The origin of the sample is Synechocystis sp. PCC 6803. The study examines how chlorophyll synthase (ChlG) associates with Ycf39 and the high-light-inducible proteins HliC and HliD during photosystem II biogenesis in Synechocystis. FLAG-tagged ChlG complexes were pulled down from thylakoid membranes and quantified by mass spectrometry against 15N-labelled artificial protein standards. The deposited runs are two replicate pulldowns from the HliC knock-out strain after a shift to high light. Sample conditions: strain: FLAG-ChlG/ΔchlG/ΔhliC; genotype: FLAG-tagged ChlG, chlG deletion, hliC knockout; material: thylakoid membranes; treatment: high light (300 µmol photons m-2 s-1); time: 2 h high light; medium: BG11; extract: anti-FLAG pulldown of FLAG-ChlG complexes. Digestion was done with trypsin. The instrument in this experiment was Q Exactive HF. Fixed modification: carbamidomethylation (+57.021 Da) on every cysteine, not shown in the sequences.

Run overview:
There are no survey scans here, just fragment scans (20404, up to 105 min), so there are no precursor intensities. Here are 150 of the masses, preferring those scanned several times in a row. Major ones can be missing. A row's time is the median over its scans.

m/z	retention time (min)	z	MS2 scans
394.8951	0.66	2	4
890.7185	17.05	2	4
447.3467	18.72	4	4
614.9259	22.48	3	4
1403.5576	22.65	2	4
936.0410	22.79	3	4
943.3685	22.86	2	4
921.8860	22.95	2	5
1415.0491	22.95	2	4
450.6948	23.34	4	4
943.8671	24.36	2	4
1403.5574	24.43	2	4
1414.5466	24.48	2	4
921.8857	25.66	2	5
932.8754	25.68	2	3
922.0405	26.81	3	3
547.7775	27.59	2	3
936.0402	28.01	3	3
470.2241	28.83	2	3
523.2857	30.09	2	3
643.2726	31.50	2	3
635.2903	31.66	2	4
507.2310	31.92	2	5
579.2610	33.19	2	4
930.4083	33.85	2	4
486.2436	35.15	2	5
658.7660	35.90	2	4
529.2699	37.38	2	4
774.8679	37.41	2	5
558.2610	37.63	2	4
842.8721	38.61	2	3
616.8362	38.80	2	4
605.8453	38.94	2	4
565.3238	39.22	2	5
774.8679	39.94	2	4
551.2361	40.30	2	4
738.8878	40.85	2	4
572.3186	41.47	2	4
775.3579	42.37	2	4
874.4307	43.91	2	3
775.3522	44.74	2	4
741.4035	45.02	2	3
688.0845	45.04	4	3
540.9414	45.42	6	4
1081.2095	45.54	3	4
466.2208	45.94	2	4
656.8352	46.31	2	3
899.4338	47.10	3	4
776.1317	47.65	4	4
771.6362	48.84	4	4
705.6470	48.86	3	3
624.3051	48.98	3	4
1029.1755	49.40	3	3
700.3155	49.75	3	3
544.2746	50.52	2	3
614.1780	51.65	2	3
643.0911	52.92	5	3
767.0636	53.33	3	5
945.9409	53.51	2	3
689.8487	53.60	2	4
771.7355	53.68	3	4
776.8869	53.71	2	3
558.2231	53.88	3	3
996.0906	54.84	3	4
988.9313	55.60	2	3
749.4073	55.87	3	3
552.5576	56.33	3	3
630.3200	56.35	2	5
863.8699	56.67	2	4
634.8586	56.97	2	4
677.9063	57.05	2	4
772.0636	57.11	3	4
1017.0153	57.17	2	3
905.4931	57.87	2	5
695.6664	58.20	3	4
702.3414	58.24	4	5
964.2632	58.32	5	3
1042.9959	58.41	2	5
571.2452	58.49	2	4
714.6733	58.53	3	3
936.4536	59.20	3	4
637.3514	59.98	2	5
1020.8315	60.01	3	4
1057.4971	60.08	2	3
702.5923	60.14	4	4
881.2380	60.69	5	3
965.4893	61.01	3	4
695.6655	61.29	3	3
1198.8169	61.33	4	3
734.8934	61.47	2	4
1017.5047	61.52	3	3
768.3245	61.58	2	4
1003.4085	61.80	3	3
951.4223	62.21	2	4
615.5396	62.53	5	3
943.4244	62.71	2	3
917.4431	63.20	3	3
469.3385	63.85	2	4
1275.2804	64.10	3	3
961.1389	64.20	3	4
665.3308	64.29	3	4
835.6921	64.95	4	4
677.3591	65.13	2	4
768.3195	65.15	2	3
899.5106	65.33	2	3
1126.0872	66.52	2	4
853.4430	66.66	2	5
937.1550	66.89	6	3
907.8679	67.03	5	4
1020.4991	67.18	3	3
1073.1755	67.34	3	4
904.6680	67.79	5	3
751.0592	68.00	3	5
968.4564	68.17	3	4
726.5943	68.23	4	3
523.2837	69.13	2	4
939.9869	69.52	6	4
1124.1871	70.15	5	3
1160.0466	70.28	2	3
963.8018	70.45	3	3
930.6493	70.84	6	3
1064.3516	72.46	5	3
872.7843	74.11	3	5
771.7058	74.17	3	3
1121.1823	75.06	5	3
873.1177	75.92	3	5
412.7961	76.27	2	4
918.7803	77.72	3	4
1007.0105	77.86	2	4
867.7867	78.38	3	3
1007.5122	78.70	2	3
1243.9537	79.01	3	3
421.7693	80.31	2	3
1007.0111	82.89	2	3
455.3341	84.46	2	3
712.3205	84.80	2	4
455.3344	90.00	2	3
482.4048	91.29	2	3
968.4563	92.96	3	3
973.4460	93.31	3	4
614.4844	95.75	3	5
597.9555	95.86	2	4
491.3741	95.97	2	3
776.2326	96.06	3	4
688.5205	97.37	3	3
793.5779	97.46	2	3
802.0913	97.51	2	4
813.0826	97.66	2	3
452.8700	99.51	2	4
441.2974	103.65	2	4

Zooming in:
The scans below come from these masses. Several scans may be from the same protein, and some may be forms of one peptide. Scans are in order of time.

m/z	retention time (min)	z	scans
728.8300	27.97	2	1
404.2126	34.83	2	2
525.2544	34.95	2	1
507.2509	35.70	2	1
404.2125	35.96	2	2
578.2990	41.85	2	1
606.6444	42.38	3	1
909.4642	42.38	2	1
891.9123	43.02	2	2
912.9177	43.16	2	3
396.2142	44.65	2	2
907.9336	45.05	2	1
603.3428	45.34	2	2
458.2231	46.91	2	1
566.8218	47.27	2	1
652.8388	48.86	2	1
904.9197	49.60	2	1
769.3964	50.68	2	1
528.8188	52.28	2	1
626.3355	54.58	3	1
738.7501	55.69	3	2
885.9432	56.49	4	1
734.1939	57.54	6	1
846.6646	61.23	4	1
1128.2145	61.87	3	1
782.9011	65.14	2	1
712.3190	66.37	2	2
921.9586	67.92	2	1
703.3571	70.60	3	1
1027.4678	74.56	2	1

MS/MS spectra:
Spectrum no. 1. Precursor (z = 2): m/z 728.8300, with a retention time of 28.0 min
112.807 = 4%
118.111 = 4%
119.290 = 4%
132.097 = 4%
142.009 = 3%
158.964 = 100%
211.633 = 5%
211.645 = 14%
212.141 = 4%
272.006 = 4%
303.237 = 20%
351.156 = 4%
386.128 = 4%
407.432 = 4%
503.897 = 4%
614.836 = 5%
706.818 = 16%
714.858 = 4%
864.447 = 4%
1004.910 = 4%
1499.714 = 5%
Putative peptide: no confident match

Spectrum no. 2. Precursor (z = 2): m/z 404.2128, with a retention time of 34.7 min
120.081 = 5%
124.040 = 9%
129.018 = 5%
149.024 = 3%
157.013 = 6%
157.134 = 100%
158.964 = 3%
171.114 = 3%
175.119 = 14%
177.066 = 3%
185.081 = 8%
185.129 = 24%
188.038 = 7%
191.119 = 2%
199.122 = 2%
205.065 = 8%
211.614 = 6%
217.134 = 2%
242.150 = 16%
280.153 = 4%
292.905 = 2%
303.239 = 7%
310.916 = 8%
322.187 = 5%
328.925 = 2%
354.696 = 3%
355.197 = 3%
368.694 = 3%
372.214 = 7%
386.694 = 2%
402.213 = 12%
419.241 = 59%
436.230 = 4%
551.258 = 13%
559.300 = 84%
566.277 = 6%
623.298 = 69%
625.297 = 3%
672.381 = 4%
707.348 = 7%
Putative peptide: ALGM[Oxidation]PFR
P(correct): 99%
Next best: -
What each peak is:
mz,ion
120.08,immonium F
157.13,a2
171.11,internal-LG
175.12,y1
185.13,b2
205.07,internal-GM[Oxidation]
242.15,b3
322.19,y2
368.69,y6^2
372.21,p-CH4SO^2
402.21,y3-NH3
419.24,y3
559.30,y5-CH4SO
566.28,y4
623.30,y5
672.38,y6-CH4SO

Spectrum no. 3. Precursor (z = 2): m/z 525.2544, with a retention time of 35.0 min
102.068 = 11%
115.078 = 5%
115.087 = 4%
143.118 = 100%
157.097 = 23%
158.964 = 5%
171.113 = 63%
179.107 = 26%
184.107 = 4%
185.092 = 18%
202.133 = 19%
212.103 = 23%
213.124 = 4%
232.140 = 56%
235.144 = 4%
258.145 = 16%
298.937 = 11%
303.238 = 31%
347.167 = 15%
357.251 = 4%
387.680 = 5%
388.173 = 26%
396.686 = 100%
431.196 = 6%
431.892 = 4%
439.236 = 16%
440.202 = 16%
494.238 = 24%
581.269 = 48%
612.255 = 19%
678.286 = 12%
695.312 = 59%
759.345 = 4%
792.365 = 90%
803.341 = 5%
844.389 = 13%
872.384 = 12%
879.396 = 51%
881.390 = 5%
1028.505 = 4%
Putative peptide: GISPNSFDGR
P(correct): 99%
Next best: -
What each peak is:
mz,ion
143.12,a2
157.10,internal-SP-CO
171.11,b2
184.11,internal-PN-CO
185.09,internal-SP
212.10,internal-PN
232.14,y2
258.15,b3
347.17,y3
387.68,y7-H2O^2
388.17,y7-NH3^2
396.69,y7^2
431.20,y8-H2O^2
440.20,y8^2
494.24,y4
581.27,y5
678.29,y6-NH3
695.31,y6
792.37,y7
879.40,y8

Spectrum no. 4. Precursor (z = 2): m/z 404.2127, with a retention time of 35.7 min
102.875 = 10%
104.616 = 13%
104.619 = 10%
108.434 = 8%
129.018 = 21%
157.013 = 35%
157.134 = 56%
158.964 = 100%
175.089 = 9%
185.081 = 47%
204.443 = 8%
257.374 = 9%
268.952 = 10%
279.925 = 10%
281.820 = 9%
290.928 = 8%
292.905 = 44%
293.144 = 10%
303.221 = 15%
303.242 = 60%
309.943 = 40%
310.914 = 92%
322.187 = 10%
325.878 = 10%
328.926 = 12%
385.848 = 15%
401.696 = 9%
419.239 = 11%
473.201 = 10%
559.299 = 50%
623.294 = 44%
Same precursor as scan 2. The peaks in common include that scan's y2, y3 and y5.
Putative peptide: ALGM[Oxidation]PFR
P(correct): 98%
Next best: -
What each peak is:
mz,ion
157.13,a2
322.19,y2
419.24,y3
559.30,y5-CH4SO
623.29,y5

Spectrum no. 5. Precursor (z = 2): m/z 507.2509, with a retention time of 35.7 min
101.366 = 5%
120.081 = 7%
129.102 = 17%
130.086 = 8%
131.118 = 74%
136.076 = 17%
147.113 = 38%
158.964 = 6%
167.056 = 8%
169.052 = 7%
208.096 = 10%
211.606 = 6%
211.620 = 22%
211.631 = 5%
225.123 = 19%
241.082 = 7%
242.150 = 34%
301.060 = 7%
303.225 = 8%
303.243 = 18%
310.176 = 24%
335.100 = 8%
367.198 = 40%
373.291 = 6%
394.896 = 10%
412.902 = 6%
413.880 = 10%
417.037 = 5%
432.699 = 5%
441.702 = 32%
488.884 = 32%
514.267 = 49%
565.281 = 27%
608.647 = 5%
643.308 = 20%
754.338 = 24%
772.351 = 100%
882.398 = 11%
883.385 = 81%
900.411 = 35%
Putative peptide: LQEEFGYK
P(correct): 99%
Next best: -
What each peak is:
mz,ion
120.08,immonium F
129.10,y1-H2O
130.09,y1-NH3
136.08,immonium Y
147.11,y1
225.12,b2-NH3
242.15,b2
310.18,y2
367.20,y3
441.70,y7-H2O^2
514.27,y4
643.31,y5
754.34,y6-H2O
772.35,y6
882.40,y7-H2O
883.39,y7-NH3
900.41,y7

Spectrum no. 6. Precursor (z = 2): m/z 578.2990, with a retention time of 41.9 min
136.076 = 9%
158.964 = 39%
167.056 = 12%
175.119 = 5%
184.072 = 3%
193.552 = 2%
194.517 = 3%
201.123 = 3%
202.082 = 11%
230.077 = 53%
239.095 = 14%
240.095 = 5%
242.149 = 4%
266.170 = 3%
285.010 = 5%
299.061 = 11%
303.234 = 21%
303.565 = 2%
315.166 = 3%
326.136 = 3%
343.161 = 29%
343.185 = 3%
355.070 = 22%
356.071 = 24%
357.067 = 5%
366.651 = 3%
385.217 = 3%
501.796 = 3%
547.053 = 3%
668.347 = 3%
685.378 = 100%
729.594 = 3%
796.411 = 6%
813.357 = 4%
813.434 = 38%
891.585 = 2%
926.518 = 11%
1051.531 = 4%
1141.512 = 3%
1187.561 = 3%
Putative peptide: NDIQPWQVR
P(correct): 99%
Next best: -
What each peak is:
mz,ion
175.12,y1
202.08,a2
230.08,b2
242.15,internal-IQ
315.17,a3
326.14,b3-NH3
343.16,b3
385.22,y3-NH3
668.35,y5-NH3
685.38,y5
796.41,y6-NH3
813.43,y6
926.52,y7

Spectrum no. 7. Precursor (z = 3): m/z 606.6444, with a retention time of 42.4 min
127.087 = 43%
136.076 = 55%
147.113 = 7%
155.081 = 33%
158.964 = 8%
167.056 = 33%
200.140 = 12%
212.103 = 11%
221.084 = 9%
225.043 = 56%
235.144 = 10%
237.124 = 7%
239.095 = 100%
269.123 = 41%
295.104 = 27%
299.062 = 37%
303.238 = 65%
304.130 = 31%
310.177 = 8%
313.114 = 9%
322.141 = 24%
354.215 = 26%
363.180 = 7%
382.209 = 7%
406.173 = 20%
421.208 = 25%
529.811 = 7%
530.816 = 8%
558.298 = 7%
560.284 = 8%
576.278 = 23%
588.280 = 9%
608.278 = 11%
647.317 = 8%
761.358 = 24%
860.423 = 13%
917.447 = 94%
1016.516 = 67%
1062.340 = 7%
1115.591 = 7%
Putative peptide: GPNIGTYVVGVNAHEYK
P(correct): 99%
Next best: -
What each peak is:
mz,ion
127.09,a2
136.08,immonium Y
147.11,y1
155.08,b2
212.10,internal-PN
269.12,b3
304.13,internal-GTY-H2O
310.18,y2
322.14,internal-GTY
354.22,a4
382.21,b4
421.21,y3-H2O
558.30,y10^2
576.28,y4
647.32,y5
761.36,y6
860.42,y7
917.45,y8
1016.52,y9
1115.59,y10

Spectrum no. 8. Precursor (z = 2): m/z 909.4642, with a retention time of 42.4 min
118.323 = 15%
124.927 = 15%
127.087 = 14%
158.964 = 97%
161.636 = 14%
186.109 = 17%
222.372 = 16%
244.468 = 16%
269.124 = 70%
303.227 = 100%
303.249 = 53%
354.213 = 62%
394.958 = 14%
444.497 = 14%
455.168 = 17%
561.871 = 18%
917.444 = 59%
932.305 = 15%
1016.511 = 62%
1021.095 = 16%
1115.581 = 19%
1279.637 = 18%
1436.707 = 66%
Same neutral mass as scan 7, at another charge and at about the same time. Shared peaks include that scan's b3, y8, y9 and y10.
Putative peptide: GPNIGTYVVGVNAHEYK
P(correct): 90%
Next best: -
What each peak is:
mz,ion
127.09,a2
269.12,b3
917.44,y8
1016.51,y9
1115.58,y10
1436.71,y13

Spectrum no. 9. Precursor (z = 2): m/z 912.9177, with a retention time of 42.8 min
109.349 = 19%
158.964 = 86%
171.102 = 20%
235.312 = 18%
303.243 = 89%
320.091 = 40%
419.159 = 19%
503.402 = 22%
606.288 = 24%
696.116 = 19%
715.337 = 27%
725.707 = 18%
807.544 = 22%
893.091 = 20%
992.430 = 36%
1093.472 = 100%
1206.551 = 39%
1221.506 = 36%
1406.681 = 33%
Putative peptide: GM[Oxidation]DVSIITSAQTDEEGR
P(correct): 90%
Next best: -
What each peak is:
mz,ion
320.09,b3
419.16,b4
992.43,y9
1093.47,y10
1206.55,y11
1406.68,y13

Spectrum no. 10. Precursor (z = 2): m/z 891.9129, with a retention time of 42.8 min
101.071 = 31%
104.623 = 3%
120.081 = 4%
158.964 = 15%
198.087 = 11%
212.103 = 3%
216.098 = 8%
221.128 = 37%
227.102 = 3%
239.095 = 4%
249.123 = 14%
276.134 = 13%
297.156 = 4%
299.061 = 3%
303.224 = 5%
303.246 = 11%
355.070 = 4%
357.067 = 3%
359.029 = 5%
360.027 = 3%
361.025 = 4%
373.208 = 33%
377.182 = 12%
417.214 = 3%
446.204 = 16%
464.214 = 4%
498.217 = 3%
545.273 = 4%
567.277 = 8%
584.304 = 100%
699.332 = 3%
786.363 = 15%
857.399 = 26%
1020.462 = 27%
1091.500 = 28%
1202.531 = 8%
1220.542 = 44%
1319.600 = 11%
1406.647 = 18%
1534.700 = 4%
Putative peptide: TFQSVEAYASDPNPEK
P(correct): 99%
Next best: -
What each peak is:
mz,ion
101.07,immonium Q
120.08,immonium F
198.09,internal-QS-H2O
212.10,internal-PN
216.10,internal-QS
221.13,a2
227.10,internal-PE
249.12,b2
276.13,internal-FQ
373.21,y3
377.18,b3
446.20,b4-H2O
464.21,b4
545.27,b5-H2O
567.28,y5-NH3
584.30,y5
699.33,y6
786.36,y7
857.40,y8
1020.46,y9
1091.50,y10
1202.53,y11-H2O
1220.54,y11
1319.60,y12
1406.65,y13
1534.70,y14

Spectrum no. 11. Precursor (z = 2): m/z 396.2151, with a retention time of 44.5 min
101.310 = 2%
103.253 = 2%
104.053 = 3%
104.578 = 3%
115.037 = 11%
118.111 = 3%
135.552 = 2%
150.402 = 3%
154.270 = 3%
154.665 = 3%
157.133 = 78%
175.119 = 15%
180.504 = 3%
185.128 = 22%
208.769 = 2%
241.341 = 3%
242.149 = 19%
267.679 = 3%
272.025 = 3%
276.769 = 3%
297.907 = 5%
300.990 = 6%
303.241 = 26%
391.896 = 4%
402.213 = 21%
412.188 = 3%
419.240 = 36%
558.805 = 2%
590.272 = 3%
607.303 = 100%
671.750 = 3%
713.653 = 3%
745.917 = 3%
Compared with scan 2, the neutral mass is about 16.00 Da lighter. Shared peaks include scan 2's b2, b3, y1 and y3. Shifted by that mass: scan 2's y5 to 607.30.
Putative peptide: ALGMPFR
P(correct): 85%
Next best: -
What each peak is:
mz,ion
104.05,immonium M
157.13,a2
175.12,y1
185.13,b2
242.15,b3
402.21,y3-NH3
419.24,y3
590.27,y5-NH3
607.30,y5

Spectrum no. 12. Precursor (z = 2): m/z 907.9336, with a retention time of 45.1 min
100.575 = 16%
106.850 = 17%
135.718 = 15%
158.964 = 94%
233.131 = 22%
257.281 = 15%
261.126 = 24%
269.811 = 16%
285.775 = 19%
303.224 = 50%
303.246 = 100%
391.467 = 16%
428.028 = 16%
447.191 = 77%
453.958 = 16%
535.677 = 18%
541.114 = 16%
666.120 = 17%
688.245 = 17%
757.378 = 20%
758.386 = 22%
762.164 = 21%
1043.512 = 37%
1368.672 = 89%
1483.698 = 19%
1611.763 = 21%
Putative peptide: M[Oxidation]LADPDIATNPDELQR
P(correct): 90%
Next best: -
What each peak is:
mz,ion
233.13,a2
261.13,b2
447.19,b4
757.38,y6
1043.51,y9
1368.67,y12
1483.70,y13

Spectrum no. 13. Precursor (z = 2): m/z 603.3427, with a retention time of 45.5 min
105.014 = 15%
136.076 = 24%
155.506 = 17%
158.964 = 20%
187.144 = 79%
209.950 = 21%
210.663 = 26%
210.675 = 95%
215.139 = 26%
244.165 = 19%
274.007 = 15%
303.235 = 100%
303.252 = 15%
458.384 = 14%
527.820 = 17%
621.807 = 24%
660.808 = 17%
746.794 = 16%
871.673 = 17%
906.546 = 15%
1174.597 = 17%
Putative peptide: TLYQETILPK
P(correct): 60%
Next best: -
What each peak is:
mz,ion
136.08,immonium Y
187.14,a2
215.14,b2
244.17,y2

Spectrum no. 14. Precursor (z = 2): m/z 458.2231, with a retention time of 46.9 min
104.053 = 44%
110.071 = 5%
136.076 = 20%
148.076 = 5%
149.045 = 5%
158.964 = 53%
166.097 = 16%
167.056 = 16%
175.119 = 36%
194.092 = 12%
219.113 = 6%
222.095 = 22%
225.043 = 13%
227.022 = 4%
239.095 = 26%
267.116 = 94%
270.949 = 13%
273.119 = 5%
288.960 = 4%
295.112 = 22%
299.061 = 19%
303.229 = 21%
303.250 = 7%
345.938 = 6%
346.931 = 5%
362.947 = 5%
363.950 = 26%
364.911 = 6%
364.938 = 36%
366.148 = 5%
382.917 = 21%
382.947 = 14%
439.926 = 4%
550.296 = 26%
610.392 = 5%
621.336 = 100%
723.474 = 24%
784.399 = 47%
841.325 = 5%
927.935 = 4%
Putative peptide: MYAFLDR
P(correct): 95%
Next best: -
What each peak is:
mz,ion
104.05,immonium M
136.08,immonium Y
175.12,y1
219.11,internal-AF
267.12,a2
273.12,y2-NH3
295.11,b2
366.15,b3
550.30,y4
621.34,y5
784.40,y6

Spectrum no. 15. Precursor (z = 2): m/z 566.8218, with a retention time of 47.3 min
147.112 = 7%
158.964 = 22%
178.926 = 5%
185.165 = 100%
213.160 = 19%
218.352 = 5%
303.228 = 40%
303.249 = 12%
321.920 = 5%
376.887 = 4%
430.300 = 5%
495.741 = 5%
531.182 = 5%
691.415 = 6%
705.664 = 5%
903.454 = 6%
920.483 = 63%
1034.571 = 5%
Putative peptide: VINDNFGIIK
P(correct): 90%
Next best: -
What each peak is:
mz,ion
147.11,y1
185.17,a2
213.16,b2
430.30,y4
691.42,y6
903.45,y8-NH3
920.48,y8

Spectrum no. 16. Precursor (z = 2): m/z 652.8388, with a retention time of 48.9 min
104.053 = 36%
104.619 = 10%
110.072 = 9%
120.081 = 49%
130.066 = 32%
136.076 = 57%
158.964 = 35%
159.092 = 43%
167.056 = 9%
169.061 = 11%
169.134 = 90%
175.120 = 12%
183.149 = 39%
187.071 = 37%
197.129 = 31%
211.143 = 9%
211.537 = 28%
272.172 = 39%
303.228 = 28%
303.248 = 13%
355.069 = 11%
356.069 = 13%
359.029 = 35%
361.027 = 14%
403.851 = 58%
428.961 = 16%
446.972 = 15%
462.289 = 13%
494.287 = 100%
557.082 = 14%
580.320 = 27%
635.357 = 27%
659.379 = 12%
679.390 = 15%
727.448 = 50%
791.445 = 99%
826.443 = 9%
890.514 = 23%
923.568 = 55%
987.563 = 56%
Putative peptide: EGMPVGVM[Oxidation]VTLR
P(correct): 99%
Next best: -
What each peak is:
mz,ion
104.05,immonium M
169.06,b2-H2O
175.12,y1
187.07,b2
462.29,y9-CH4SO^2
494.29,y9^2
635.36,y5
727.45,y7-CH4SO
791.45,y7
890.51,y8
923.57,y9-CH4SO
987.56,y9

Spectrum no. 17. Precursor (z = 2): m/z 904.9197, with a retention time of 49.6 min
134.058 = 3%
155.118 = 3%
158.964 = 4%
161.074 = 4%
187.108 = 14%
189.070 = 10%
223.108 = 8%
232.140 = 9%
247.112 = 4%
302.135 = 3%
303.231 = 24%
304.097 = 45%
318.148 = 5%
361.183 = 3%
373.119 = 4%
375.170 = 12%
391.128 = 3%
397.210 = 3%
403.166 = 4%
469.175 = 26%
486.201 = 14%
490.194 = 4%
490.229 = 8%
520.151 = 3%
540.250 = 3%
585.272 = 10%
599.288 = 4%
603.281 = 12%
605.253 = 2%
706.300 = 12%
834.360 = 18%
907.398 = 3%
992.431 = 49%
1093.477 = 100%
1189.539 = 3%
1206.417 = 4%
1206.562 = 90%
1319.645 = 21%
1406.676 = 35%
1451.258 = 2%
Against scan 9, this peptide measures about 16.00 Da lighter. Recurring here: that scan's y9, y10, y11 and y13. Shifted by that mass: scan 9's b3 to 304.10, b4 to 403.17.
Putative peptide: GMDVSIITSAQTDEEGR
P(correct): 99%
Next best: -
What each peak is:
mz,ion
161.07,a2
187.11,internal-VS
189.07,b2
232.14,y2
302.14,internal-DVS
304.10,b3
361.18,y3
375.17,a4
403.17,b4
490.19,b5
490.23,y4
585.27,b6-H2O
603.28,b6
605.25,y5
706.30,y6
834.36,y7
992.43,y9
1093.48,y10
1189.54,y11-NH3
1206.56,y11
1319.65,y12
1406.68,y13

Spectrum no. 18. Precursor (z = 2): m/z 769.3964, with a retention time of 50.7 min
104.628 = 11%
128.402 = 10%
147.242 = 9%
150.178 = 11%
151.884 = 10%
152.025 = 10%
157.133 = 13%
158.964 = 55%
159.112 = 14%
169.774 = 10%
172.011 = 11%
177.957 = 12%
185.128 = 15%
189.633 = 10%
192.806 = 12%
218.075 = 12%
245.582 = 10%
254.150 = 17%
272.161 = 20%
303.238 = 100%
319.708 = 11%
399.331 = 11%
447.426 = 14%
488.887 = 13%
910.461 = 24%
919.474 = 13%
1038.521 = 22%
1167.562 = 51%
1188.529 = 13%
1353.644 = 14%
Putative peptide: LASVEQTYQELTR
P(correct): 90%
Next best: -
What each peak is:
mz,ion
157.13,a2
185.13,b2
254.15,b3-H2O
272.16,b3
910.46,y7
1038.52,y8
1167.56,y9

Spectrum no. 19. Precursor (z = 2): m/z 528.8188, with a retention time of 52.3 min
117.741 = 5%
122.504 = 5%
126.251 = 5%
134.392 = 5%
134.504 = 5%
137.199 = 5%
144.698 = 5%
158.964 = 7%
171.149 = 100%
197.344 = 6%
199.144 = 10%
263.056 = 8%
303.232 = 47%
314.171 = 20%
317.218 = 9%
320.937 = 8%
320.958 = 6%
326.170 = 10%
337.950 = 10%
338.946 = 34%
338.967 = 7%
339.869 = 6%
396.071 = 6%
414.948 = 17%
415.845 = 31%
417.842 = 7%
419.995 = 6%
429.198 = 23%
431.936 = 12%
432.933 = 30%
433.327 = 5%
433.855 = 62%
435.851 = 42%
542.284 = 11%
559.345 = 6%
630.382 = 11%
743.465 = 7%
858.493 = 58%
Putative peptide: VVDLAEIVAK
P(correct): 99%
Next best: -
What each peak is:
mz,ion
171.15,a2
199.14,b2
314.17,b3
317.22,y3
429.20,internal-DLAE
559.35,y5
630.38,y6
743.47,y7
858.49,y8

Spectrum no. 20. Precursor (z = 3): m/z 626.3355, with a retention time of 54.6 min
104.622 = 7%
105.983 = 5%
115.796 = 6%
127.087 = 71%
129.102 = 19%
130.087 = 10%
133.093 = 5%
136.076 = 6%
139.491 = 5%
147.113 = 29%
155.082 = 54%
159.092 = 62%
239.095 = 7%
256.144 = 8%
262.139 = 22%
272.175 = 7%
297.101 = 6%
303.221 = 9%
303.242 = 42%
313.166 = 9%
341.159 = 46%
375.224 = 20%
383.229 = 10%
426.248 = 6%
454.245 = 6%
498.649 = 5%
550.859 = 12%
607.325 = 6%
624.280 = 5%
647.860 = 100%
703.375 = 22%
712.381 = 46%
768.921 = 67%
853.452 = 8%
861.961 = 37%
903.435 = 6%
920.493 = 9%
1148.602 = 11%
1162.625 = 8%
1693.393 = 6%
Putative peptide: GPWLEPLRGPNGLDLDK
P(correct): 90%
Next best: -
What each peak is:
mz,ion
127.09,a2
129.10,y1-H2O
130.09,y1-NH3
147.11,y1
155.08,b2
159.09,immonium W
262.14,y2
313.17,a3
341.16,b3
375.22,y3
426.25,a4
454.25,b4
607.33,y16^3
647.86,y12^2
703.38,y13-H2O^2
712.38,y13^2
768.92,y14^2
861.96,y15^2

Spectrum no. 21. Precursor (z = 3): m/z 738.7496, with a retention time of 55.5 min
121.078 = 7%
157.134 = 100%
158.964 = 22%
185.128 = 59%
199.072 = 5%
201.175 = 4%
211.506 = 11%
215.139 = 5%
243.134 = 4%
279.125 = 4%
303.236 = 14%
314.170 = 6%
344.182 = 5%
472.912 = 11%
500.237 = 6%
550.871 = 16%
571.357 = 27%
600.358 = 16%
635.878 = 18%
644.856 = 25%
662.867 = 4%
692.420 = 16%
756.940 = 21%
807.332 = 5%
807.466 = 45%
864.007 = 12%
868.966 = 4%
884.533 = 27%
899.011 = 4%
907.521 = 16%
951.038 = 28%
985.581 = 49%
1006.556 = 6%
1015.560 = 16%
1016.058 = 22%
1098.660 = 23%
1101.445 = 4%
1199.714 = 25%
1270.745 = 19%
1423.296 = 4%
Putative peptide: ALESSLTELATITGQKPVVTR
P(correct): 99%
Next best: -
What each peak is:
mz,ion
157.13,a2
185.13,b2
215.14,internal-LT
243.13,internal-LE
314.17,b3
344.18,internal-LTE
571.36,y5
600.36,y11^2
635.88,y12^2
692.42,y13^2
756.94,y14^2
807.47,y15^2
864.01,y16^2
884.53,y8
899.01,y17-NH3^2
907.52,y17^2
951.04,y18^2
985.58,y9
1006.56,y19-H2O^2
1015.56,y19^2
1016.06,y19^2 iso1
1098.66,y10
1199.71,y11
1270.75,y12

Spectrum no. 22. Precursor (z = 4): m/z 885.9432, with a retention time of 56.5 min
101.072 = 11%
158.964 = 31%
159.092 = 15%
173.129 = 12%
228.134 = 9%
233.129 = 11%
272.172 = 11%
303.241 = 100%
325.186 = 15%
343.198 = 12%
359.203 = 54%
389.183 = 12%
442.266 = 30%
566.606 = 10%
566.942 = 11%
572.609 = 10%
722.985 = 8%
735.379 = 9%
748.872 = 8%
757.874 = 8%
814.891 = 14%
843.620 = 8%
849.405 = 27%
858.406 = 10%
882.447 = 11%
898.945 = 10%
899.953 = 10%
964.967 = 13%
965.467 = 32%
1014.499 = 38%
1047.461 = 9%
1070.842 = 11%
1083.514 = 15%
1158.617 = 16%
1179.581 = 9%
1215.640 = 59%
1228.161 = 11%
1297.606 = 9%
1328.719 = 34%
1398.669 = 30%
Putative peptide: RAAEYM[Oxidation]THAPLGSLNSVGGVITDVNSFNYVSPR as its M+2 isotope
P(correct): 90%
Next best: -
What each peak is:
mz,ion
272.17,y2
359.20,y3
572.61,b16^3
735.38,y6
748.87,b14-H2O^2
757.87,b14^2
814.89,b15^2
849.41,b16-H2O^2
858.41,b16^2
882.45,y7
898.95,b17-H2O^2
964.97,b19^2
965.47,b19^2 iso1
1014.50,b20^2
1047.46,b9
1083.51,y9
1297.61,y11
1398.67,y12

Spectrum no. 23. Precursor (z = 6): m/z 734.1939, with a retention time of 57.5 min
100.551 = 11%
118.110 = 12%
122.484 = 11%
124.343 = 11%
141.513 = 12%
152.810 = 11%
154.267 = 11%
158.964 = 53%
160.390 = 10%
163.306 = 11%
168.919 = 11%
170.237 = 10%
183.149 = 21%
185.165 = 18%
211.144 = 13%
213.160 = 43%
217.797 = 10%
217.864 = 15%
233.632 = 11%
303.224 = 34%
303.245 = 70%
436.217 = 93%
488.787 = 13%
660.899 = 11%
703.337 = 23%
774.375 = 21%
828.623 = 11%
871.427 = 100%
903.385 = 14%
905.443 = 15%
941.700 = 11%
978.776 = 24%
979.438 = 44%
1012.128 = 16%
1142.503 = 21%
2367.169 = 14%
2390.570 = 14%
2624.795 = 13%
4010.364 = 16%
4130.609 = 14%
Putative peptide: not identified

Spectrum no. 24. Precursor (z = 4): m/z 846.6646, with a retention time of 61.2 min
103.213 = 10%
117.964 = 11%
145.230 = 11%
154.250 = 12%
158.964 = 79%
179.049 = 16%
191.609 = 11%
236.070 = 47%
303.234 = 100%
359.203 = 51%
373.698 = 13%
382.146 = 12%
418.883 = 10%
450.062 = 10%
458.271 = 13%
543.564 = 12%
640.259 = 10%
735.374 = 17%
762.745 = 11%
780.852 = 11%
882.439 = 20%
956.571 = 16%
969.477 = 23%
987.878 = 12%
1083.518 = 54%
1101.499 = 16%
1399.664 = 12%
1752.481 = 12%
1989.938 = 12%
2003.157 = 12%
Putative peptide: AAEYM[Oxidation]THAPLGSLNSVGGVITDVNSFNYVSPR as its M+1 isotope
P(correct): 55%
Next best: -
What each peak is:
mz,ion
359.20,y3
458.27,y4
735.37,y6
882.44,y7
969.48,y8
1083.52,y9
1101.50,b10

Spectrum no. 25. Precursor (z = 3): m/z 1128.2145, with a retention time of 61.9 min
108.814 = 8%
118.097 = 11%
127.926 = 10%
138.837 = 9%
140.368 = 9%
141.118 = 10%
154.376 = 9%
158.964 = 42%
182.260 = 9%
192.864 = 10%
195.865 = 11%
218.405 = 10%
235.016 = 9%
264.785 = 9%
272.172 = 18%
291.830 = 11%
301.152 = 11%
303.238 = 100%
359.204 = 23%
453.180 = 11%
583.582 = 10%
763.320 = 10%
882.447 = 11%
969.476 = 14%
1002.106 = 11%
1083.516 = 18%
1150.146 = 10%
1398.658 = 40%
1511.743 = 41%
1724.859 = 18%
Putative peptide: AAEYM[Oxidation]THAPLGSLNSVGGVITDVNSFNYVSPR
P(correct): 90%
Next best: -
What each peak is:
mz,ion
272.17,y2
301.15,internal-NSV
359.20,y3
882.45,y7
969.48,y8
1083.52,y9
1398.66,y12
1511.74,y13
1724.86,y16

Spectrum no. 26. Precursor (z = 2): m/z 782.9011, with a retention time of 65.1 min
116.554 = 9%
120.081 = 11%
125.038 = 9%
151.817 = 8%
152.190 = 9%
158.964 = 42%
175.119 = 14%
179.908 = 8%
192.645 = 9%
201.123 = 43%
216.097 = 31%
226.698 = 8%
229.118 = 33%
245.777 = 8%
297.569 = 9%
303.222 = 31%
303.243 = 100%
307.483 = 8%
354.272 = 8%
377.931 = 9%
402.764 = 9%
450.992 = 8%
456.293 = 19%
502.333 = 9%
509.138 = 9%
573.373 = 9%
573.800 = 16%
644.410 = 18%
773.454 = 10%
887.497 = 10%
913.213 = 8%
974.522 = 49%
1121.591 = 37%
Putative peptide: DISQFSNEAATLLR
P(correct): 99%
Next best: -
What each peak is:
mz,ion
120.08,immonium F
175.12,y1
201.12,a2
229.12,b2
502.33,y4
573.37,y5
644.41,y6
773.45,y7
887.50,y8
974.52,y9
1121.59,y10

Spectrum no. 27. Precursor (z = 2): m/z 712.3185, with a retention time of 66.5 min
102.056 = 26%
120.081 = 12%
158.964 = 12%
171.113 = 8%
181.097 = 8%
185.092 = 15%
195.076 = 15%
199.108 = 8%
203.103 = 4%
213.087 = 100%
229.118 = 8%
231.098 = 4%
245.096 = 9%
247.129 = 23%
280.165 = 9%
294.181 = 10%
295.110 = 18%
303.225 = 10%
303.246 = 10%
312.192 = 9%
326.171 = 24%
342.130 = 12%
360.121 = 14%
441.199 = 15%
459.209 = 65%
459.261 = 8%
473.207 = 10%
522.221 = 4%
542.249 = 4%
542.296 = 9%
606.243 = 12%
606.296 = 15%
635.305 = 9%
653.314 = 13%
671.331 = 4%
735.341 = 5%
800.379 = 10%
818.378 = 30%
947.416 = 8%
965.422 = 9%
Putative peptide: ETEPTLFM[Oxidation]PDLD
P(correct): 90%
Next best: -
What each peak is:
mz,ion
102.06,a1
120.08,immonium F
171.11,internal-PT-CO
181.10,internal-PT-H2O
199.11,internal-PT
203.10,a2
213.09,b2-H2O
229.12,y2-H2O
231.10,b2
245.10,internal-M[Oxidation]P
247.13,y2
294.18,internal-PTL-H2O
295.11,internal-FM[Oxidation]
312.19,internal-PTL
326.17,internal-PDL
342.13,b3-H2O
360.12,internal-M[Oxidation]PD
441.20,y4-H2O
459.21,y4
459.26,internal-PTLF
473.21,internal-M[Oxidation]PDL
542.25,y5-CH4SO
606.24,y5
606.30,internal-PTLFM[Oxidation]
653.31,b6-H2O
671.33,b6
800.38,b7-H2O
947.42,b8-H2O
965.42,b8

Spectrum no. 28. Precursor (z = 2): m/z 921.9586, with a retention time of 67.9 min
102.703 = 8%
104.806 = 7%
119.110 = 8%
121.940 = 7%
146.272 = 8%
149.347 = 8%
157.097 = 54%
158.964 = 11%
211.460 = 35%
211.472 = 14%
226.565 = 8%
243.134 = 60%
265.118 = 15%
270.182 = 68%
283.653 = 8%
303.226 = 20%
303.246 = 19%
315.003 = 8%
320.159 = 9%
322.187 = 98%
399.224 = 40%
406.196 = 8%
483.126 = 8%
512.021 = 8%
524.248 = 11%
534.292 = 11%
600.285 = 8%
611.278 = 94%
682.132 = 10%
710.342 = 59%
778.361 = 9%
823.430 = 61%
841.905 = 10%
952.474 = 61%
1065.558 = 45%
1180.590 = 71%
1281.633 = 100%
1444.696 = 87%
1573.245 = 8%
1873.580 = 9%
Putative peptide: GVLEYTDLELVSSDFR
P(correct): 99%
Next best: -
What each peak is:
mz,ion
157.10,b2
243.13,internal-LE
265.12,internal-YT
270.18,b3
322.19,y2
399.22,b4
406.20,internal-LEY
524.25,y4
611.28,y5
710.34,y6
778.36,b7
823.43,y7
952.47,y8
1065.56,y9
1180.59,y10
1281.63,y11
1444.70,y12

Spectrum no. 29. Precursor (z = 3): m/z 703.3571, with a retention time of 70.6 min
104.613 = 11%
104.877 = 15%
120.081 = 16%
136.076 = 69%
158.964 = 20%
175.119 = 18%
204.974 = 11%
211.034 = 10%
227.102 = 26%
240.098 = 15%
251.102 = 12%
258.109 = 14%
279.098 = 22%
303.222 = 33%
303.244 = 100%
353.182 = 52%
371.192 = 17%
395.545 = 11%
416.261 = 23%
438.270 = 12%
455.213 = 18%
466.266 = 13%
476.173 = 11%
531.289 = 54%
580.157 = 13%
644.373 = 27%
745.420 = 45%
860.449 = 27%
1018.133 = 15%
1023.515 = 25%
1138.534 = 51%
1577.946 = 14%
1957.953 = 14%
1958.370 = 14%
Putative peptide: EQLIFPEIDYDTIDQIR
P(correct): 99%
Next best: -
What each peak is:
mz,ion
120.08,immonium F
136.08,immonium Y
175.12,y1
227.10,internal-PE
240.10,b2-H2O
251.10,internal-DY-CO
258.11,b2
279.10,internal-DY
353.18,b3-H2O
371.19,b3
416.26,y3
455.21,internal-PEID
466.27,b4-H2O
531.29,y4
644.37,y5
745.42,y6
860.45,y7
1023.52,y8
1138.53,y9

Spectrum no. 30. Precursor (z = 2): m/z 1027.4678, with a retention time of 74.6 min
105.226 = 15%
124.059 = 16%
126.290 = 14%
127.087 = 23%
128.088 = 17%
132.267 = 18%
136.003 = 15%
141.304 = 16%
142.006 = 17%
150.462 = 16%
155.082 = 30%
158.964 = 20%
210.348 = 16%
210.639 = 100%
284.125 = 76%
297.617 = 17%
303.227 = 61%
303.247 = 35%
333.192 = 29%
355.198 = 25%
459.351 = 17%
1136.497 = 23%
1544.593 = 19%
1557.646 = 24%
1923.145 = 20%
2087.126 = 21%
Putative peptide: GPEVLEEYSSFFGYDWK as its M+1 isotope
P(correct): 85%
Next best: -
What each peak is:
mz,ion
127.09,a2
155.08,b2
284.13,b3
333.19,y2
1136.50,y9
1557.65,y12

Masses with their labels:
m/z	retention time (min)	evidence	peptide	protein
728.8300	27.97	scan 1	unknown	-
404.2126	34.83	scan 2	ALGM[Oxidation]PFR	rplE
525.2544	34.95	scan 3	GISPNSFDGR	rplE
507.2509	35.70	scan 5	LQEEFGYK	rplE
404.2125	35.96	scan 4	ALGM[Oxidation]PFR	rplE
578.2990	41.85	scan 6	NDIQPWQVR	psbC
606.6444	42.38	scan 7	GPNIGTYVVGVNAHEYK	gap2
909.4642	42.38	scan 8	GPNIGTYVVGVNAHEYK	gap2
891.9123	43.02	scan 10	TFQSVEAYASDPNPEK	rpsT
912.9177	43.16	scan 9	GM[Oxidation]DVSIITSAQTDEEGR	rplE
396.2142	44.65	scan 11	ALGMPFR	rplE
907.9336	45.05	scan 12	M[Oxidation]LADPDIATNPDELQR	prfA
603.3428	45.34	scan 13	TLYQETILPK (uncertain)	rplE, if the peptide is right
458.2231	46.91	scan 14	MYAFLDR	rplE
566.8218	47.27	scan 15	VINDNFGIIK	gap2
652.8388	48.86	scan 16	EGMPVGVM[Oxidation]VTLR	rplE
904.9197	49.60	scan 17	GMDVSIITSAQTDEEGR	rplE
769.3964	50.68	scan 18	LASVEQTYQELTR	prfA
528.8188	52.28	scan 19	VVDLAEIVAK	gap2
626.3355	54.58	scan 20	GPWLEPLRGPNGLDLDK	psbC
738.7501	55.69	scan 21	ALESSLTELATITGQKPVVTR	rplE
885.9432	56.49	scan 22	RAAEYM[Oxidation]THAPLGSLNSVGGVITDVNSFNYVSPR as its M+2 isotope	psbC
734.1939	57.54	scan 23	unknown	-
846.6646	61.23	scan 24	AAEYM[Oxidation]THAPLGSLNSVGGVITDVNSFNYVSPR as its M+1 isotope (uncertain)	psbC, if the peptide is right
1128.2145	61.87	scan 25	AAEYM[Oxidation]THAPLGSLNSVGGVITDVNSFNYVSPR	psbC
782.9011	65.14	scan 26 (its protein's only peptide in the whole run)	DISQFSNEAATLLR	Sll0752 protein (Q55627) (rests on one peptide)
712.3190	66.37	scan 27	ETEPTLFM[Oxidation]PDLD	psbC
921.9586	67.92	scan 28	GVLEYTDLELVSSDFR	gap2
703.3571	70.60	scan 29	EQLIFPEIDYDTIDQIR	rplE
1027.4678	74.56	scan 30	GPEVLEEYSSFFGYDWK as its M+1 isotope	psbC

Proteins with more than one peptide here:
- Scans 2, 3, 4, 5, 9, 11, 14, 16, 17, 21 and 29: 8 peptides of Large ribosomal subunit protein uL5 (rplE, P73308). These scans cover residues 17-24, 50-70, 82-93, 97-103, 117-126, 135-168 and 173-179 of its 180 residues. Scan 13 may belong here too.
- Scans 6, 20, 22, 25, 27 and 30: 6 peptides of Photosystem II CP43 reaction center protein (psbC, P09193). These scans cover residues 123-139, 350-366, 369-410 and 449-460 of its 460 residues. Scan 24 may belong here too.
- Scans 7, 8, 15, 19 and 28: 4 peptides of Glyceraldehyde-3-phosphate dehydrogenase 2 (gap2, P80505). These scans cover residues 126-142, 165-174, 273-288 and 325-334 of its 337 residues.
- Scans 12 and 18: 2 peptides of Peptide chain release factor 1 (prfA, P74707). These scans cover residues 10-38 of its 365 residues.